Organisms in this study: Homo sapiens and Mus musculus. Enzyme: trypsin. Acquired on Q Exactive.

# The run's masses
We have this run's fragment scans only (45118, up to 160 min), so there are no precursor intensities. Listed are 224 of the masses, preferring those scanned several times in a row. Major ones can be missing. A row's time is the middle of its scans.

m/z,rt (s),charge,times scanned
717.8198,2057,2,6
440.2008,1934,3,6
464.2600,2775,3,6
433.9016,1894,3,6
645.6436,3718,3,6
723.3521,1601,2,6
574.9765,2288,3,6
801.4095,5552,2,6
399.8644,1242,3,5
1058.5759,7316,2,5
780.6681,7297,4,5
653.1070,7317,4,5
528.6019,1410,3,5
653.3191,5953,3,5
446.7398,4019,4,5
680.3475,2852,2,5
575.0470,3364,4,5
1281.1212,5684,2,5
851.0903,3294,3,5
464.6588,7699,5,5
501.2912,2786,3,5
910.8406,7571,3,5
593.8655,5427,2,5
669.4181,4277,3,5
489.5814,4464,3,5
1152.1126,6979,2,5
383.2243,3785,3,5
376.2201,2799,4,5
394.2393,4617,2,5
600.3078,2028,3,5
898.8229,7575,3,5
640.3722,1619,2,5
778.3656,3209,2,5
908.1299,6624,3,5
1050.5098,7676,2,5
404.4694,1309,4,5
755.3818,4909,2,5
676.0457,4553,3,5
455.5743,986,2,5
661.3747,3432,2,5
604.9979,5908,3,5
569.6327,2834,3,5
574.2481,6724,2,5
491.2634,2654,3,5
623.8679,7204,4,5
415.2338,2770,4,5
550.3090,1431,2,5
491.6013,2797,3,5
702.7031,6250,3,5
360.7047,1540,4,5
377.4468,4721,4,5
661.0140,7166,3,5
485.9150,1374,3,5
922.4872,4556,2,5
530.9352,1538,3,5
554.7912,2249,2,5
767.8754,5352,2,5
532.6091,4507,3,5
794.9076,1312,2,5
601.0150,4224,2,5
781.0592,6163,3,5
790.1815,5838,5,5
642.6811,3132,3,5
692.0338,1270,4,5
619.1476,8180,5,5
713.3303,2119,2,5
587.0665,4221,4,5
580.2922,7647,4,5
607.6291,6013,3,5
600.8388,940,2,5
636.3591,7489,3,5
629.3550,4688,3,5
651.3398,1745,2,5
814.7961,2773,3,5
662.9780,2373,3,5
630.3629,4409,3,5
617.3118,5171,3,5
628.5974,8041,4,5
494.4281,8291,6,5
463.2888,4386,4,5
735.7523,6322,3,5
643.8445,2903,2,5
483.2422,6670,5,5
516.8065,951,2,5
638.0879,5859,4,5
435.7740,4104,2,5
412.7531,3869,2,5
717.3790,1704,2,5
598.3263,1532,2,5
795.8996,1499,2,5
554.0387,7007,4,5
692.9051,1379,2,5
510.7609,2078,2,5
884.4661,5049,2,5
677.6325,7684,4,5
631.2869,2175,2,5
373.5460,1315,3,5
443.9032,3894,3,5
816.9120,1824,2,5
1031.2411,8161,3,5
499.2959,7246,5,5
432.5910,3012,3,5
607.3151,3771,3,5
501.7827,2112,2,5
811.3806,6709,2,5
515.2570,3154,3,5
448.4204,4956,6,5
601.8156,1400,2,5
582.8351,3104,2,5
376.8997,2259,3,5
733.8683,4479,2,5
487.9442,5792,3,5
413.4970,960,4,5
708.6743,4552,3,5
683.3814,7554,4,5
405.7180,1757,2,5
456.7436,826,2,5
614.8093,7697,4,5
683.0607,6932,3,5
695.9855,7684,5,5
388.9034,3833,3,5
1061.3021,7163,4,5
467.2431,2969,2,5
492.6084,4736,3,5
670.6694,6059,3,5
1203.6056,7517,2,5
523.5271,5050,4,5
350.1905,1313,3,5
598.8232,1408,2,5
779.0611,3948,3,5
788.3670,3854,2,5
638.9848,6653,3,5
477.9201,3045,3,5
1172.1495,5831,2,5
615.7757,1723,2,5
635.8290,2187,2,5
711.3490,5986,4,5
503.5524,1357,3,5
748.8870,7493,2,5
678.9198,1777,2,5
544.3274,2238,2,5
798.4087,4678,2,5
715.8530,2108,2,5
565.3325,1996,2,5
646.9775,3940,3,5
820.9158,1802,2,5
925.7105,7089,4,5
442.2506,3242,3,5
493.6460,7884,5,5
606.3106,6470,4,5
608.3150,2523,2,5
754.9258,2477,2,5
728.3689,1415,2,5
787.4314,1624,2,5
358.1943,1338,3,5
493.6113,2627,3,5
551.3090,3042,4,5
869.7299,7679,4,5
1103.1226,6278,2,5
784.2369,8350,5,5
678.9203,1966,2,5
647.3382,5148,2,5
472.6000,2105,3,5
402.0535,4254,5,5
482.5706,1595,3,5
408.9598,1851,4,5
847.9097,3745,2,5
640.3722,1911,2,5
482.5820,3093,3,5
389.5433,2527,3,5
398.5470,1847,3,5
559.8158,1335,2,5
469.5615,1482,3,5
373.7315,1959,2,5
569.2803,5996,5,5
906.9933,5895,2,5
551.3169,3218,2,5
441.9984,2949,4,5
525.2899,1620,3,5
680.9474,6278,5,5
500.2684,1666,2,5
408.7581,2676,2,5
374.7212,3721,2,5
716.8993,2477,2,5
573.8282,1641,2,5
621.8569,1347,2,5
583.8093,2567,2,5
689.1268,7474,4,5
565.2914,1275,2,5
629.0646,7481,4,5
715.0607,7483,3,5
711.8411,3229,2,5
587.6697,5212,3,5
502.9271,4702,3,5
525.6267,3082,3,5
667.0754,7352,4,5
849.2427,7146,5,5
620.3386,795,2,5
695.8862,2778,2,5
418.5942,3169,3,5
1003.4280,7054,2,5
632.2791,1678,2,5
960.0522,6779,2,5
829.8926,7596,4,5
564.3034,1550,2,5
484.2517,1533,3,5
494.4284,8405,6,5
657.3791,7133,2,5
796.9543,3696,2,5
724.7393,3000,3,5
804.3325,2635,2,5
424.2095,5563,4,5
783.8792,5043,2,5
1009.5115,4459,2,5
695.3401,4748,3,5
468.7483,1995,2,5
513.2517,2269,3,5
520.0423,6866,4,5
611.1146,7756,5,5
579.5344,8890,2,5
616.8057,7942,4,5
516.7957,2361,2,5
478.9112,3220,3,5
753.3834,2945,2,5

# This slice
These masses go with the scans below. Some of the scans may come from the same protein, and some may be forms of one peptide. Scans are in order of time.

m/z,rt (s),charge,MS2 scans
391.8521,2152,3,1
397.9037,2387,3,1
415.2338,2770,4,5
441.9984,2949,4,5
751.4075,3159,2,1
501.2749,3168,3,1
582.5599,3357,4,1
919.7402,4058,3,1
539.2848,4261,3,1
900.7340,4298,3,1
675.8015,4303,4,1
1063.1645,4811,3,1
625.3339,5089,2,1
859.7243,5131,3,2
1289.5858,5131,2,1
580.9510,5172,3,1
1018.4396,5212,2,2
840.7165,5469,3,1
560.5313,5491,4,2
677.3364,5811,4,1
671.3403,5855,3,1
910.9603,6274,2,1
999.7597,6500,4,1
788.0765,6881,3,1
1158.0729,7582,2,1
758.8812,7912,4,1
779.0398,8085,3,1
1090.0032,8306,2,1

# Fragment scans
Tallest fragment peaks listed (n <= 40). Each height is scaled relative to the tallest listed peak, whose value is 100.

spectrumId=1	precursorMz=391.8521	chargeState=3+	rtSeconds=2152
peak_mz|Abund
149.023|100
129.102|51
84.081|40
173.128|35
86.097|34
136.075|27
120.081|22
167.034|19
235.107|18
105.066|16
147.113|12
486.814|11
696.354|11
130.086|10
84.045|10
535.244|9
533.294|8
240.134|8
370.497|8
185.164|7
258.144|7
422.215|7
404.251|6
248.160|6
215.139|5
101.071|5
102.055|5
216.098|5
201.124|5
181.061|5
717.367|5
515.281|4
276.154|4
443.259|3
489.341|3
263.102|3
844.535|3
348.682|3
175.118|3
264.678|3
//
Possible sequences: {"SQDFYEKEK": 0.99}
What each peak is:
imm. E-H2O 84.045
imm. K-NH3 84.081
imm. Q 101.071
imm. E 102.055
imm. F 120.081
y1-H2O 129.102
y1-NH3 130.086
imm. Y 136.075
y1 147.113
b2 216.098
y2-H2O 258.144
y2 276.154
y5 2+ 348.682
y3 404.251
y6 2+ 422.215
y4-H2O 515.281
y4 533.294
y8-NH3 2+ 535.244
y5 696.354

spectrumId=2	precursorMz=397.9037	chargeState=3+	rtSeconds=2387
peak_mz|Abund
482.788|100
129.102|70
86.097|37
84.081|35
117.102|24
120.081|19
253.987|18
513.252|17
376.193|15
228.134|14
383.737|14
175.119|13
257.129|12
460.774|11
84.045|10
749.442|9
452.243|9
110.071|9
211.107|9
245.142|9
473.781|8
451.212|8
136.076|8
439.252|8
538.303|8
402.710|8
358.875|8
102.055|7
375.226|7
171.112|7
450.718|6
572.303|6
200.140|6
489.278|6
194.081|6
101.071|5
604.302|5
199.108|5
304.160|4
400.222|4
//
Possible sequences: {"VQPTPLRQPR": 0.90}
What each peak is:
imm. Q-NH3 84.045
imm. L/I 86.097
imm. Q 101.071
int PT-CO 171.112
y1 175.119
int PT 199.108
a2 200.140
b2-NH3 211.107
b2 228.134
y6-NH3 2+ 375.226
y6 2+ 383.737
b8 2+ 460.774
y8-H2O 2+ 473.781
y8 2+ 482.788
y9-NH3 2+ 538.303
y6-NH3 749.442

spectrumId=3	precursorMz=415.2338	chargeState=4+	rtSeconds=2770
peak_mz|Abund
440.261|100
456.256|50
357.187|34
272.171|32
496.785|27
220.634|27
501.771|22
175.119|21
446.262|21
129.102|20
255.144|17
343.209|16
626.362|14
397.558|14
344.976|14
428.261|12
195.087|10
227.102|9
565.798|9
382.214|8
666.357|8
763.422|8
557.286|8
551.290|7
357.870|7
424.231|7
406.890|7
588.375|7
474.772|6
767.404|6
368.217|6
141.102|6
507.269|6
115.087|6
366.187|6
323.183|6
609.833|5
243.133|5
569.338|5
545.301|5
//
Possible sequences: {"RAEVLGHKTPEPAPR": 0.99}
What each peak is:
y1 175.119
int GH 195.087
y4 2+ 220.634
int PE 227.102
b7 3+ 255.144
y2 272.171
int GHK 323.183
y3 343.209
b3 357.187
b7 2+ 382.214
b11 3+ 406.890
int GHKT 424.231
a4 428.261
y4 440.261
b8 2+ 446.262
b4 456.256
b9 2+ 496.785
y5-H2O 551.290
b5 569.338
b11 2+ 609.833
b6 626.362
y6 666.357
b7 763.422
y7 767.404

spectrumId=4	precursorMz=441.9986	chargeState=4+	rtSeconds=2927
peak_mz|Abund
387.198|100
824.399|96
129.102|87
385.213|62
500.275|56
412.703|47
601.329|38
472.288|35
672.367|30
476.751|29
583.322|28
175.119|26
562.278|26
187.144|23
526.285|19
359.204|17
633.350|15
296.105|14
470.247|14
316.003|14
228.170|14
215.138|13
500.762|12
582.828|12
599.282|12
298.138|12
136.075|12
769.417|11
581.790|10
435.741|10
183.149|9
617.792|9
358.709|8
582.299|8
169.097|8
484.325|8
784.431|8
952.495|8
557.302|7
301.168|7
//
Possible sequences: {"RTEITIVKPQESAHR": 0.99}
What each peak is:
y1 175.119
int IT-CO 187.144
int IT 215.138
int VK 228.170
b5 2+ 301.168
a3 359.204
b3 387.198
y7 2+ 412.703
y4 470.247
y8 2+ 476.751
y9 2+ 526.285
y10 2+ 582.828
b5-H2O 583.322
y5 599.282
b5 601.329
y11 2+ 633.350
y7 824.399
y8 952.495

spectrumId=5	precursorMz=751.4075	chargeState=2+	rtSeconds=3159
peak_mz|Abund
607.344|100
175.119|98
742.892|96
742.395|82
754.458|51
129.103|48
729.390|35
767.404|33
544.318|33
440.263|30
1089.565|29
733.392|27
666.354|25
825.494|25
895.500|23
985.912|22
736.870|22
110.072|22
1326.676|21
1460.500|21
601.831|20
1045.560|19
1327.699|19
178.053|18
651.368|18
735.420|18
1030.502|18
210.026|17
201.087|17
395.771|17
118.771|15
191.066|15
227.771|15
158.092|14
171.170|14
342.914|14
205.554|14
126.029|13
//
Compared with scan 3, the neutral mass is about 156.11 Da lighter. Recurring here: that scan's y1, y4, y6 and y7. Shifted by that mass: scan 3's b3 to 201.087 (b2 here).
Possible sequences: {"AEVLGHKTPEPAPR": 0.99}
What each peak is:
imm. H 110.072
y1-NH3 158.092
y1 175.119
b2 201.087
y4 440.263
y11 2+ 601.831
y12 2+ 651.368
y6 666.354
b7 735.420
p-H2O 2+ 742.395
p-NH3 2+ 742.892
y7 767.404
y8 895.500
y10 1089.565
b13 1327.699

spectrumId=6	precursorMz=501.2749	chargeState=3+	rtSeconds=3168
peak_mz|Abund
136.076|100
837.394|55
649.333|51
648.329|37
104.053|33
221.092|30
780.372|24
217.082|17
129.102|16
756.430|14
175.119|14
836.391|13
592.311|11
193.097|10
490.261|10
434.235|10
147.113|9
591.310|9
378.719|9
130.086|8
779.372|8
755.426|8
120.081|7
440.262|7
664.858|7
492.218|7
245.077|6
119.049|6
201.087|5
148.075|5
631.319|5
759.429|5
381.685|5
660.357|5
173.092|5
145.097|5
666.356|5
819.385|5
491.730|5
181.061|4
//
Same neutral mass as scan 5, in a different charge state and at about the same time. Recurring here: that scan's b2, y1, y4 and y6.
Possible sequences: {"AEVLGHKTPEPAPR": 0.90}
What each peak is:
a2 173.092
y1 175.119
b2 201.087
y4 440.262
y6-NH3 649.333
y6 666.356

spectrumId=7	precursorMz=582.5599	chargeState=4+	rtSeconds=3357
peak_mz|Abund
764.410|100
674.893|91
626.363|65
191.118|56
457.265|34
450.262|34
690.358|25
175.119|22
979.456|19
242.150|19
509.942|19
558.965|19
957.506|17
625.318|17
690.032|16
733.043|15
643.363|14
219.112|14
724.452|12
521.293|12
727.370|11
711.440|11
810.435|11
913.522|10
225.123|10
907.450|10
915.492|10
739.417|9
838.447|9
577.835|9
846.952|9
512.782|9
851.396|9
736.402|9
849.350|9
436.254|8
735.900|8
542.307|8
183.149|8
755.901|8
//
Possible sequences: {"AQRPEAASKRPRAGSSDAGSTVK": 0.60}
What each peak is:
b12 3+ 450.262
y17 3+ 558.965
b12 2+ 674.893
y9 851.396
y11 979.456

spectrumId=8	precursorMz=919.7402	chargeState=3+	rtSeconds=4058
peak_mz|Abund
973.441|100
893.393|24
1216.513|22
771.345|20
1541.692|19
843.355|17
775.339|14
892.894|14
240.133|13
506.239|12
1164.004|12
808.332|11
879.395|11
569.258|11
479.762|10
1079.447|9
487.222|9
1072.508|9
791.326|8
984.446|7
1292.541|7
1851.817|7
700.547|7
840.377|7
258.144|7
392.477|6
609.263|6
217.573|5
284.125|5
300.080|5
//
Possible sequences: {"SSEKNEDFAAHPGEDAVPTGPDC[+57.0215]QAK": 0.90}
What each peak is:
int EK-H2O 240.133
int EK 258.144
int PGE 284.125
y9 2+ 487.222
y4 506.239
int PGEDAV 569.258
y15 2+ 771.345
y7 775.339
b16 2+ 843.355
b17 2+ 892.894
b17 2+ 13C 893.393
y9 973.441
y19 2+ 984.446
y10 1072.508
b11 1216.513
y15 1541.692

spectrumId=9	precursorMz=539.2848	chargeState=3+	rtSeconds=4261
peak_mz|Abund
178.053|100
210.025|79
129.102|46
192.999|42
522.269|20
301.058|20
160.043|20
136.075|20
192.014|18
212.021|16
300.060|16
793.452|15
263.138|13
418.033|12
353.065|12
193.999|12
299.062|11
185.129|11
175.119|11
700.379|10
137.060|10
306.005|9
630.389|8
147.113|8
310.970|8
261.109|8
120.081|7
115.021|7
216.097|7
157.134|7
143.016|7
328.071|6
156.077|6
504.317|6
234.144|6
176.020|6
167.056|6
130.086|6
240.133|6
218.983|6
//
Possible sequences: {"SQDFYEKEKLLSK as its M+1 isotope": 0.55}
What each peak is:
imm. F 120.081
y1-H2O 129.102
y1-NH3 130.086
imm. Y 136.075
y1 147.113
b2 216.097
y2 234.144
y11 2+ 700.379

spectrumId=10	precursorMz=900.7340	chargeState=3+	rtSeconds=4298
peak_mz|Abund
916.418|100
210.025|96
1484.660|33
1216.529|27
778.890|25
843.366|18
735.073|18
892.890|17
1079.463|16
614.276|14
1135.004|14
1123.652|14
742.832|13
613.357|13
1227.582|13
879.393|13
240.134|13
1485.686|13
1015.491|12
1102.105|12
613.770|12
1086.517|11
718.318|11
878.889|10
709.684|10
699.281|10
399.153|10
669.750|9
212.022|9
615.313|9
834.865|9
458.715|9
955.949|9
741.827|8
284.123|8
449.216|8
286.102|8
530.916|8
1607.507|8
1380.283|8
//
Relative to scan 8, this peptide measures about 57.02 Da lighter. The peaks in common include scan 8's b11, b16 2+ and b17 2+. Moved by the same mass, divided by the ion's charge: scan 8's y4 to 449.216, y7 to 718.318, y9 to 916.418, y9 2+ to 458.715, y10 to 1015.491.
Possible sequences: {"SSEKNEDFAAHPGEDAVPTGPDCQAK": 0.90}
What each peak is:
int PGE 284.123
b3-H2O 286.102
int PGED 399.153
y4 449.216
y9 2+ 458.715
y7 718.318
y15 2+ 742.832
b16 2+ 843.366
b17 2+ 892.890
y9 916.418
y19 2+ 955.949
y10 1015.491
b10 1079.463
y11 1086.517
y22 2+ 1135.004
b11 1216.529
y15 1484.660

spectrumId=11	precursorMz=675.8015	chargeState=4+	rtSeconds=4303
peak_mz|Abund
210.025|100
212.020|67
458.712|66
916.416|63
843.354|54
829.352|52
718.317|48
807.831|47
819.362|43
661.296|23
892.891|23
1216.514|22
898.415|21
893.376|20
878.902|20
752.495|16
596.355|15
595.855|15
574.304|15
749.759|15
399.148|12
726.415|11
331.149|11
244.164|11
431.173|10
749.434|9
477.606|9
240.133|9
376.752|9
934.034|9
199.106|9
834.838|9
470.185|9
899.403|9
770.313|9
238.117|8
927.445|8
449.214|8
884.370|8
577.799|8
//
Same neutral mass as scan 10, at another charge and at about the same time. Recurring here: scan 10's b11, b16 2+, b17 2+, y4, y7, y9 and y9 2+.
Possible sequences: {"SSEKNEDFAAHPGEDAVPTGPDCQAK": 0.90}
What each peak is:
int PT 199.106
y6 2+ 331.149
int PGED 399.148
y4 449.214
y9 2+ 458.712
int PGEDA 470.185
y6 661.296
y7 718.317
b15 2+ 807.831
y8 819.362
b16-NH3 2+ 834.838
b16 2+ 843.354
b17-NH3 2+ 884.370
b17 2+ 892.891
y9-H2O 898.415
y9-NH3 899.403
y9 916.416
b11 1216.514

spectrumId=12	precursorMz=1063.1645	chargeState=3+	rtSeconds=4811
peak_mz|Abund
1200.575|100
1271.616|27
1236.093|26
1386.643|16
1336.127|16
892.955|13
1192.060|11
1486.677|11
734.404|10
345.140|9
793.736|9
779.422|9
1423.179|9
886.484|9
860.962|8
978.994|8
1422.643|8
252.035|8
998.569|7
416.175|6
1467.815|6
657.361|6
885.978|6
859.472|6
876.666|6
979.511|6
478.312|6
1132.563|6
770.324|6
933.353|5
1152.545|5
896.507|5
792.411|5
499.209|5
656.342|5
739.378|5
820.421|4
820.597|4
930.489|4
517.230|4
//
Possible sequences: {"SQEATEAAPSC[+57.0215]VGDMADTPRDAGLKQAPASR": 0.90}
What each peak is:
b3 345.140
b4 416.175
b5-H2O 499.209
b5 517.230
y14 2+ 734.404
b8-H2O 770.324
y17 2+ 892.955
y19 2+ 978.994
y10 998.569
y23-NH3 2+ 1192.060
y23 2+ 1200.575
y24 2+ 1236.093
y25 2+ 1271.616
y26 2+ 1336.127
y27 2+ 1386.643
y14 1467.815
y29 2+ 1486.677

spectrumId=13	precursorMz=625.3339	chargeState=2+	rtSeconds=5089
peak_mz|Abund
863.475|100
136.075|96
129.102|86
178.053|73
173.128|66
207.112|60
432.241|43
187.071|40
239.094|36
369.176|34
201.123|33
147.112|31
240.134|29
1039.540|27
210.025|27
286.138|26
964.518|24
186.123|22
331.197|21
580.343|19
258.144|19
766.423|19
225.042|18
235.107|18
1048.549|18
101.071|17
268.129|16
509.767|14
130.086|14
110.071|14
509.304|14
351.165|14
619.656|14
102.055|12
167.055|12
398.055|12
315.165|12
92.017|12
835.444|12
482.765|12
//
Possible sequences: {"EGVTPWASFKK": 0.99}
What each peak is:
a1 102.055
y1-H2O 129.102
y1-NH3 130.086
y1 147.112
b2 187.071
a3 258.144
b3-H2O 268.129
b3 286.138
b4-H2O 369.176
y7 2+ 432.241
y8 2+ 482.765
y4 509.304
y5 580.343
y6 766.423
y7 863.475
y8 964.518

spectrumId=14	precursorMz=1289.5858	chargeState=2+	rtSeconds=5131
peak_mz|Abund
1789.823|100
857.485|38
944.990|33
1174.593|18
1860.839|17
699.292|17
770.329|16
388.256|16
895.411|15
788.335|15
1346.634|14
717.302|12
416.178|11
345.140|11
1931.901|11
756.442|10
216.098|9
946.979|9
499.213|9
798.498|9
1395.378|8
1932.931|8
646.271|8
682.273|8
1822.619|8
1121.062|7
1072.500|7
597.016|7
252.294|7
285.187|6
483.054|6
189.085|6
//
Possible sequences: {"SQEATEAAPSC[+57.0215]VGDMADTPRDAGLK as its M+1 isotope": 0.90}
What each peak is:
b2 216.098
b3 345.140
y4 388.256
b4 416.178
b5-H2O 499.213
b6 646.271
b7-H2O 699.292
b7 717.302
y7 756.442
b8-H2O 770.329
b8 788.335
y8 857.485
y17 2+ 895.411
y21-H2O 2+ 1072.500
y11 1174.593
y13 1346.634
y17 1789.823
y18 1860.839
y19 1931.901

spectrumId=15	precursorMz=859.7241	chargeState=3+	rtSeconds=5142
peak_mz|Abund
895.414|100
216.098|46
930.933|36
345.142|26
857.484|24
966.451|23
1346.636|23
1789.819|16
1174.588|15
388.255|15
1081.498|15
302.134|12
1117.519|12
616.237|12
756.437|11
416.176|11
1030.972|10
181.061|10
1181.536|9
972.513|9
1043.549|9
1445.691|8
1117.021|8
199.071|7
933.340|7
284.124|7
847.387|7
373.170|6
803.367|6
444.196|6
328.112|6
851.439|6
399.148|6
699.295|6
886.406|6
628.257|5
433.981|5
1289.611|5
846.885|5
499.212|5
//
Against scan 12, this peptide measures about 610.32 Da lighter. Shared peaks include scan 12's b3 and b4. Shifted by that mass, divided by the ion's charge: scan 12's y10 to 388.255 (y4 here), y14 to 857.484 (y8 here), y23 2+ to 895.414 (y17 2+ here), y24 2+ to 930.933 (y18 2+ here), y25 2+ to 966.451 (y19 2+ here).
Possible sequences: {"SQEATEAAPSC[+57.0215]VGDMADTPRDAGLK": 0.99}
What each peak is:
b2-NH3 199.071
b2 216.098
int EAT-H2O 284.124
int EAT 302.134
b3-NH3 328.112
b3 345.142
int ATEA 373.170
y4 388.255
b4-NH3 399.148
b4 416.176
b5-H2O 499.212
int PSC[+57.0215]VGD 616.237
b6-H2O 628.257
b7-H2O 699.295
y7 756.437
y15 2+ 803.367
y16 2+ 846.885
y16 2+ 13C 847.387
y8 857.484
y17-H2O 2+ 886.406
y17 2+ 895.414
y18 2+ 930.933
y19 2+ 966.451
y9 972.513
y20 2+ 1030.972
y10 1043.549
y21 2+ 1081.498
y22 2+ 1117.021
y22 2+ 13C 1117.519
y11 1174.588
y23 2+ 1181.536
y12 1289.611
y13 1346.636
y17 1789.819

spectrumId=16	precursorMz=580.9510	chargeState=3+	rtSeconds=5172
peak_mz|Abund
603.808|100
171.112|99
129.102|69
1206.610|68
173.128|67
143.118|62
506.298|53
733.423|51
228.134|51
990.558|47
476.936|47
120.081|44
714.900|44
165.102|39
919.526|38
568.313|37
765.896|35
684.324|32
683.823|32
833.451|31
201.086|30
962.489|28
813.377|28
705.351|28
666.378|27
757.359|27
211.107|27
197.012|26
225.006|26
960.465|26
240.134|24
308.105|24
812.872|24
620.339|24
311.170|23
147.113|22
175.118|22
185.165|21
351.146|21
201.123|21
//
Possible sequences: {"VQFC[+57.0215]PFEKNVESTR": 0.99}
What each peak is:
imm. F 120.081
y1 175.118
b2-NH3 211.107
b2 228.134
y10 2+ 603.808
y11 2+ 683.823
y11 2+ 13C 684.324
y6 705.351
y12 2+ 757.359
y13-NH3 2+ 812.872
y13-NH3 2+ 13C 813.377
y7 833.451
y8 962.489
y10 1206.610
Further peaks fit a co-eluting peptide: VAASVLNPYVK/2 at m/z 580.84, with y1 147.113, b2 171.112, y4 506.298, y5 620.339, y6 733.423, y8 919.526, y9 990.558

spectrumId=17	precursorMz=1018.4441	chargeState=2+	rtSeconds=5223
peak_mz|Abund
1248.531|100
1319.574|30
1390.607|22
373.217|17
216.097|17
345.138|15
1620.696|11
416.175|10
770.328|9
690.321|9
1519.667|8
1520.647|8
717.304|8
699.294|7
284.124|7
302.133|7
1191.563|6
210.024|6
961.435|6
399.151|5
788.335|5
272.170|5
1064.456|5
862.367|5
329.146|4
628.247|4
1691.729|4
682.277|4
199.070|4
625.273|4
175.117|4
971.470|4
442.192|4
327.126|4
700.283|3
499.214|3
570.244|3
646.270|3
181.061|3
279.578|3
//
Against scan 15, this peptide measures about 541.28 Da lighter. Shared peaks include scan 15's b2, b3 and b4. Shifted by that mass: that scan's y17 to 1248.531 (y12 here).
Possible sequences: {"SQEATEAAPSCVGDMADTPR": 0.90}
What each peak is:
y1 175.117
b2-NH3 199.070
b2 216.097
y2 272.170
int EAT-H2O 284.124
int EAT 302.133
b3-H2O 327.126
int QEA 329.146
b3 345.138
y3 373.217
b4-NH3 399.151
b4 416.175
b5-H2O 499.214
b6-H2O 628.247
b6 646.270
y6 690.321
b7-H2O 699.294
b7-NH3 700.283
b7 717.304
b8-H2O 770.328
b8 788.335
y8 862.367
y9 961.435
y10 1064.456
y12 1248.531
y13 1319.574
y14 1390.607
y15 1519.667
y16 1620.696
y17 1691.729

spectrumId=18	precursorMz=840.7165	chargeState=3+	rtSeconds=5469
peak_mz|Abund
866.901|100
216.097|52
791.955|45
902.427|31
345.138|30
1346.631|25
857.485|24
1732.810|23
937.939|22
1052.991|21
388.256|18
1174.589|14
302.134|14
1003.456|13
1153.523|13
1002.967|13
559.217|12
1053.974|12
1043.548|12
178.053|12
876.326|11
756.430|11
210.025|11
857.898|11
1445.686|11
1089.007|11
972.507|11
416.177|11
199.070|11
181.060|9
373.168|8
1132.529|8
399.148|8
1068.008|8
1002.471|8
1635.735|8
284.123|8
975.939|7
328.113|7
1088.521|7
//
Against scan 15, the neutral mass is about 57.02 Da lighter. The peaks in common include that scan's b4, y4, y7, y8, y9, y10, y11 and y13. Shifted by that mass, divided by the ion's charge: that scan's y17 to 1732.810, y17 2+ to 866.901, y18 2+ to 902.427, y19 2+ to 937.939, y20 2+ to 1002.471.
Possible sequences: {"SQEATEAAPSCVGDMADTPRDAGLK": 0.99}
What each peak is:
b2-NH3 199.070
b2 216.097
int EAT-H2O 284.123
int EAT 302.134
b3-NH3 328.113
b3 345.138
int ATEA 373.168
y4 388.256
b4-NH3 399.148
b4 416.177
int PSCVGD 559.217
y7 756.430
y8 857.485
y17-H2O 2+ 857.898
y17 2+ 866.901
y18 2+ 902.427
y19 2+ 937.939
y9 972.507
y20 2+ 1002.471
y20 2+ 13C 1002.967
y10 1043.548
y21 2+ 1052.991
y22 2+ 1088.521
y11 1174.589
y13 1346.631
y14 1445.686
y16 1635.735
y17 1732.810

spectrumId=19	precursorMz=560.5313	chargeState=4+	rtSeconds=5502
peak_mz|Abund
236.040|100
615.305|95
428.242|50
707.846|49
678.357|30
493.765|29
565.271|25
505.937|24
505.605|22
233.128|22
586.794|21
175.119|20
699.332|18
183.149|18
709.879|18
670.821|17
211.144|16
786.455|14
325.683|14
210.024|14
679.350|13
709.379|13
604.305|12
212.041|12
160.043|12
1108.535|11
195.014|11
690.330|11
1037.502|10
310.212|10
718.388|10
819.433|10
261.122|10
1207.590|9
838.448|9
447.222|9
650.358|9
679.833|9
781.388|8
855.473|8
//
Possible sequences: {"GLHEQIFGQGGEMPGEAAVRR": 0.90}
What each peak is:
y1 175.119
y8 2+ 428.242
y9 2+ 493.765
b5 565.271
y11 2+ 586.794
y12 2+ 615.305
a6 650.358
y13-NH3 2+ 670.821
b6 678.357
y19 3+ 690.330
y14-NH3 2+ 699.332
y14 2+ 707.846
y15 2+ 781.388
y8-NH3 838.448
y8 855.473

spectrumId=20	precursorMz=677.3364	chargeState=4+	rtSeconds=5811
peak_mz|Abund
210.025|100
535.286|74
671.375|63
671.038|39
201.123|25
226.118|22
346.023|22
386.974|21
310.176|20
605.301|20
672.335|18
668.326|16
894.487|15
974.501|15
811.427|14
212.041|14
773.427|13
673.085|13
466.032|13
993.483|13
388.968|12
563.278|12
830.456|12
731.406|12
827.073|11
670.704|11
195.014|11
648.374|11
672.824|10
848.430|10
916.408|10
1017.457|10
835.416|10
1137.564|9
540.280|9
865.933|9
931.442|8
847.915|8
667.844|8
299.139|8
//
Possible sequences: {"EVKEHVGTDQFGNKYYYIPQYK": 0.90}
What each peak is:
a2 201.123
y2 310.176
y4 535.286
b5-H2O 605.301
y5 648.374
p-H2O 4+ 672.824
p-NH3 4+ 673.085
y6 811.427
y13-NH3 2+ 847.915
y7 974.501
y8 1137.564

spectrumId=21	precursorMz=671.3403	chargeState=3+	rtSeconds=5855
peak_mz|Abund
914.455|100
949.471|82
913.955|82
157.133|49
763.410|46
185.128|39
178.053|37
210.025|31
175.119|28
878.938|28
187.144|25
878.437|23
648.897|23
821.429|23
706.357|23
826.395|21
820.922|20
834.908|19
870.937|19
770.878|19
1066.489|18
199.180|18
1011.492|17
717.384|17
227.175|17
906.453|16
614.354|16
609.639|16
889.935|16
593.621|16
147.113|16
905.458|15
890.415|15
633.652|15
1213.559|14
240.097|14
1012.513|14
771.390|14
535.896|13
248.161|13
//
Possible sequences: {"LTQQEAAEKAQQMYAATK as its M+2 isotope": 0.55}
What each peak is:
y1 147.113
a2 187.144
y2 248.161
y16-NH3 2+ 889.935
y9 1011.492

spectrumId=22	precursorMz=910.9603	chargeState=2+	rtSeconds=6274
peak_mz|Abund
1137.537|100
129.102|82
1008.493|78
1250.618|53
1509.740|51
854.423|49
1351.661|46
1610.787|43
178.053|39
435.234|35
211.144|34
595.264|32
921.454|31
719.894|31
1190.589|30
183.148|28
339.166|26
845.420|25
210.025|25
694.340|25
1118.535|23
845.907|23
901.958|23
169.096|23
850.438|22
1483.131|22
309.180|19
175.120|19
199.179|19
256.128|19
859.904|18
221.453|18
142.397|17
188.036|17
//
Possible sequences: {"LPTGTTLESAGVVC[+57.0215]PYR": 0.99}
What each peak is:
y1 175.120
a2 183.148
b2 211.144
int PTG 256.128
y3 435.234
y4 595.264
y5 694.340
y16-H2O 2+ 845.420
y16-NH3 2+ 845.907
y16 2+ 854.423
p-H2O 2+ 901.958
y8 921.454
y9 1008.493
y10 1137.537
y11 1250.618
y12 1351.661
y14 1509.740
y15 1610.787

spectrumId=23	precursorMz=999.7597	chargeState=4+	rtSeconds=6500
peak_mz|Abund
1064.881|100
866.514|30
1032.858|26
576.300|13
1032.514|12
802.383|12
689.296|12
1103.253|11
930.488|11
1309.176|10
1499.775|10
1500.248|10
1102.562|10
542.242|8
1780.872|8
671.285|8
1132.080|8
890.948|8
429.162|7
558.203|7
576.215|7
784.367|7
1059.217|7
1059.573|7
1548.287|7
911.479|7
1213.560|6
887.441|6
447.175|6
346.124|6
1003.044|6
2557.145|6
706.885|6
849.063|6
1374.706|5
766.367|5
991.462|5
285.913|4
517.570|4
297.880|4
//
Possible sequences: {"ETSEELLPPPVQTQIKGHASAPYFGKEEPSVAPSSTGK as its M+2 isotope": 0.60}
What each peak is:
int SEE 346.124
b4-H2O 429.162
b4 447.175
b5-H2O 558.203
b5 576.215
y6 576.300
b6-H2O 671.285
b6 689.296
b7-H2O 784.367
b7 802.383
y17 2+ 890.948
y10 930.488
y30 3+ 1032.514
y31 3+ 1064.881
y32 3+ 1102.562
y29 2+ 1499.775
y30 2+ 1548.287
y17 1780.872

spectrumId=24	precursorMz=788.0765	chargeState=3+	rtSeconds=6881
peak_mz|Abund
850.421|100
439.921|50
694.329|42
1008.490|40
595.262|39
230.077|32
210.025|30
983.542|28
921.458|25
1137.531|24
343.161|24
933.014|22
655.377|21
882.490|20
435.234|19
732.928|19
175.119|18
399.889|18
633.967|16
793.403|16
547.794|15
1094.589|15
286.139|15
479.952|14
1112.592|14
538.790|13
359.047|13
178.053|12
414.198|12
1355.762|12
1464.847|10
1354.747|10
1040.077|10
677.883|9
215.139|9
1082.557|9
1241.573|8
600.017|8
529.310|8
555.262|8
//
Compared with scan 22, this peptide measures about 541.30 Da heavier. Recurring here: that scan's y1, y3, y4, y5, y8, y9 and y10.
Possible sequences: {"DNLAKLPTGTTLESAGVVC[+57.0215]PYR": 0.99}
What each peak is:
y1 175.119
int TL 215.139
b2 230.077
b3 343.161
b4 414.198
y3 435.234
b11-H2O 2+ 547.794
y4 595.262
b6 655.377
y5 694.329
y6 793.403
y7 850.421
y8 921.458
y9 1008.490
b11-H2O 1094.589
b11 1112.592
y10 1137.531

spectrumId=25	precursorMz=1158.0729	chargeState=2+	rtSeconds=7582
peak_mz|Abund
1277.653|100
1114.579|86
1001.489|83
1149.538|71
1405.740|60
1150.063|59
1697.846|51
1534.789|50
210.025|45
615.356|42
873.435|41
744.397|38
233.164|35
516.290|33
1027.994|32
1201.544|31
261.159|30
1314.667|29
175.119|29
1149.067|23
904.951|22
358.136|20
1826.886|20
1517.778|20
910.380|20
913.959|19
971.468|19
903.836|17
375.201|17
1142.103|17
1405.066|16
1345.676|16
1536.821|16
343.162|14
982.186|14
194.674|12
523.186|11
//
Possible sequences: {"FINDQYEKYLQEEVNINR": 0.99}
What each peak is:
y1 175.119
a2 233.164
b2 261.159
int IND 343.162
int NDQ 358.136
b3 375.201
y4 516.290
y5 615.356
y6 744.397
y7 873.435
y14-NH3 2+ 904.951
b7 910.380
y8 1001.489
y16 2+ 1027.994
y9 1114.579
p-H2O 2+ 1149.067
p-NH3 2+ 1149.538
b9 1201.544
y10 1277.653
y11 1405.740
y12-NH3 1517.778
y12 1534.789
y13 1697.846

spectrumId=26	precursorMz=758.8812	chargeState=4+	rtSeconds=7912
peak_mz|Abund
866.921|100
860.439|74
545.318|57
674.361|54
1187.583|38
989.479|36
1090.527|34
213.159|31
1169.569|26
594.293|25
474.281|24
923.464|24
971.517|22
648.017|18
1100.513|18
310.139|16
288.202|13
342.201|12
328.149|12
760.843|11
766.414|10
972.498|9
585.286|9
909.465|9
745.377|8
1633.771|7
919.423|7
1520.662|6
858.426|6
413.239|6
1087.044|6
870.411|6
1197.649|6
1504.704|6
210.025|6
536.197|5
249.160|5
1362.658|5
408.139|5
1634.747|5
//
Possible sequences: {"IVEAANKKEVDYEAGDIPTEWEAWIR": 0.99}
What each peak is:
b2 213.159
y2 288.202
int PTE-H2O 310.139
int PTE 328.149
b3 342.201
int DYE 408.139
b4 413.239
y3 474.281
y4 545.318
y9-H2O 2+ 585.286
y9 2+ 594.293
y5 674.361
b13 2+ 745.377
y6 860.439
b16 2+ 866.921
b17 2+ 923.464
y7 989.479
b20 2+ 1087.044
y8 1090.527
y9-H2O 1169.569
y9 1187.583
b11 1197.649

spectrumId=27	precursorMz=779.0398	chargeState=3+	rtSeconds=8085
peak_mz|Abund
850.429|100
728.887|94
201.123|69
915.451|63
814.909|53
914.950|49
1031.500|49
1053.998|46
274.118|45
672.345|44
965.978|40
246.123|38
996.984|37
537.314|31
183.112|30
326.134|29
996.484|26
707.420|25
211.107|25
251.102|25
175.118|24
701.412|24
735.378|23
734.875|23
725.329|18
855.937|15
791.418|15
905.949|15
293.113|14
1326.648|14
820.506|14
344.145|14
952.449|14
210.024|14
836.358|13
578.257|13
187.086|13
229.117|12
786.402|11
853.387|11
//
Possible sequences: {"EVDYEAGDIPTEWEAWIRR": 0.99}
What each peak is:
y1 175.118
a2 201.123
b2-H2O 211.107
b2 229.117
int YE 293.113
b3-H2O 326.134
b3 344.145
y10 2+ 672.345
y11 2+ 728.887
y12 2+ 786.402
y13 2+ 814.909
y14 2+ 850.429
y15-H2O 2+ 905.949
y15 2+ 914.950
y15 2+ 13C 915.451
y16 2+ 996.484
y16 2+ 13C 996.984
y17 2+ 1053.998
y10-NH3 1326.648

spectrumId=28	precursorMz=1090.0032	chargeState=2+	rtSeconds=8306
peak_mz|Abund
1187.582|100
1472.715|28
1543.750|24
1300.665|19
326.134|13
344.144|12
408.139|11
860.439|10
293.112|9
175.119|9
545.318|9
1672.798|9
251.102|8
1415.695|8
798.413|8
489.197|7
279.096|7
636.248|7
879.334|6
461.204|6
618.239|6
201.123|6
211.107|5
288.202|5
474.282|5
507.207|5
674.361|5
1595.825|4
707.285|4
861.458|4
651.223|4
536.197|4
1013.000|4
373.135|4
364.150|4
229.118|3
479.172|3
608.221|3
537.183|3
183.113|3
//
Against scan 27, the neutral mass is about 156.11 Da lighter. Recurring here: that scan's b2, b3 and y1.
Possible sequences: {"EVDYEAGDIPTEWEAWIR": 0.99}
What each peak is:
y1 175.119
a2 201.123
b2-H2O 211.107
b2 229.118
int DY-CO 251.102
int DY 279.096
y2 288.202
int YE 293.112
b3-H2O 326.134
b3 344.144
int YEA 364.150
int EAGD 373.135
int DYE 408.139
y3 474.282
int DYEA 479.172
b4-H2O 489.197
b4 507.207
y4 545.318
b5-H2O 618.239
b5 636.248
y5 674.361
b6 707.285
y6 860.439
b8 879.334
y9 1187.582
y10 1300.665
y11 1415.695
y12 1472.715
y13 1543.750
y14 1672.798

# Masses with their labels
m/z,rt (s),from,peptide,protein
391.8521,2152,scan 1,SQDFYEKEK,NDUFAF2
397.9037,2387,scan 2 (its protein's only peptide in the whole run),VQPTPLRQPR,SELENOO (rests on one peptide)
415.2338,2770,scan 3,RAEVLGHKTPEPAPR,SEPTIN9
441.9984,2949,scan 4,RTEITIVKPQESAHR,SEPTIN9
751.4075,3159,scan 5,AEVLGHKTPEPAPR,SEPTIN9
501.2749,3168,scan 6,AEVLGHKTPEPAPR,SEPTIN9
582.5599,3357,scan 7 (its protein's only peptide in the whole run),AQRPEAASKRPRAGSSDAGSTVK (uncertain),"Top3a, if the peptide is right (rests on one peptide)"
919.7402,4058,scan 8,SSEKNEDFAAHPGEDAVPTGPDC[+57.0215]QAK,AKAP12
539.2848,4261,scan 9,SQDFYEKEKLLSK as its M+1 isotope (uncertain),"NDUFAF2, if the peptide is right"
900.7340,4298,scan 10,SSEKNEDFAAHPGEDAVPTGPDCQAK,AKAP12
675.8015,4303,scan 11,SSEKNEDFAAHPGEDAVPTGPDCQAK,AKAP12
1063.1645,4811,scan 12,SQEATEAAPSC[+57.0215]VGDMADTPRDAGLKQAPASR,SEPTIN9
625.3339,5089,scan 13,EGVTPWASFKK,AKAP12
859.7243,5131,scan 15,SQEATEAAPSC[+57.0215]VGDMADTPRDAGLK,SEPTIN9
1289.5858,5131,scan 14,SQEATEAAPSC[+57.0215]VGDMADTPRDAGLK as its M+1 isotope,SEPTIN9
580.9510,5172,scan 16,VQFC[+57.0215]PFEKNVESTR,MRPL53
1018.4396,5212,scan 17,SQEATEAAPSCVGDMADTPR,SEPTIN9
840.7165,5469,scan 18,SQEATEAAPSCVGDMADTPRDAGLK,SEPTIN9
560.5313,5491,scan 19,GLHEQIFGQGGEMPGEAAVRR,POLG
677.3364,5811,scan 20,EVKEHVGTDQFGNKYYYIPQYK,NDUFAF2
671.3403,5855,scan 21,LTQQEAAEKAQQMYAATK as its M+2 isotope (uncertain),"POLG, if the peptide is right"
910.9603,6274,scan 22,LPTGTTLESAGVVC[+57.0215]PYR,POLG
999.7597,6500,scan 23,ETSEELLPPPVQTQIKGHASAPYFGKEEPSVAPSSTGK as its M+2 isotope (uncertain),"NDUFAF2, if the peptide is right"
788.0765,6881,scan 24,DNLAKLPTGTTLESAGVVC[+57.0215]PYR,POLG
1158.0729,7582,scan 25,FINDQYEKYLQEEVNINR,SEPTIN9
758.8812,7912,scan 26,IVEAANKKEVDYEAGDIPTEWEAWIR,NDUFAF2
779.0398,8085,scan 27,EVDYEAGDIPTEWEAWIRR,NDUFAF2
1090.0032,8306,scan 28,EVDYEAGDIPTEWEAWIR,NDUFAF2

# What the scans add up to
- Scans 1, 20, 26, 27 and 28: 5 peptides of NADH dehydrogenase [ubiquinone] 1 alpha subcomplex assembly factor 2 (NDUFAF2, Q8N183). These scans cover residues 18-39, 51-77 and 102-110 of its 169 residues. Scans 9 and 23 may belong here too.
- Scans 3, 4, 5, 6, 12, 14, 15, 17, 18 and 25: 7 peptides of Septin-9 (SEPTIN9, Q9UHD8). These scans cover residues 134-163, 238-268 and 382-399 of its 586 residues.
- Scans 8, 10, 11 and 13: 2 peptides of A-kinase anchor protein 12 (AKAP12, Q02952). These scans cover residues 605-615 and 1457-1482 of its 1782 residues.
- Scans 19, 22 and 24: 3 peptides of DNA polymerase subunit gamma-1 (POLG, P54098). These scans cover residues 82-102 and 629-650 of its 1239 residues. Scan 21 may belong here too.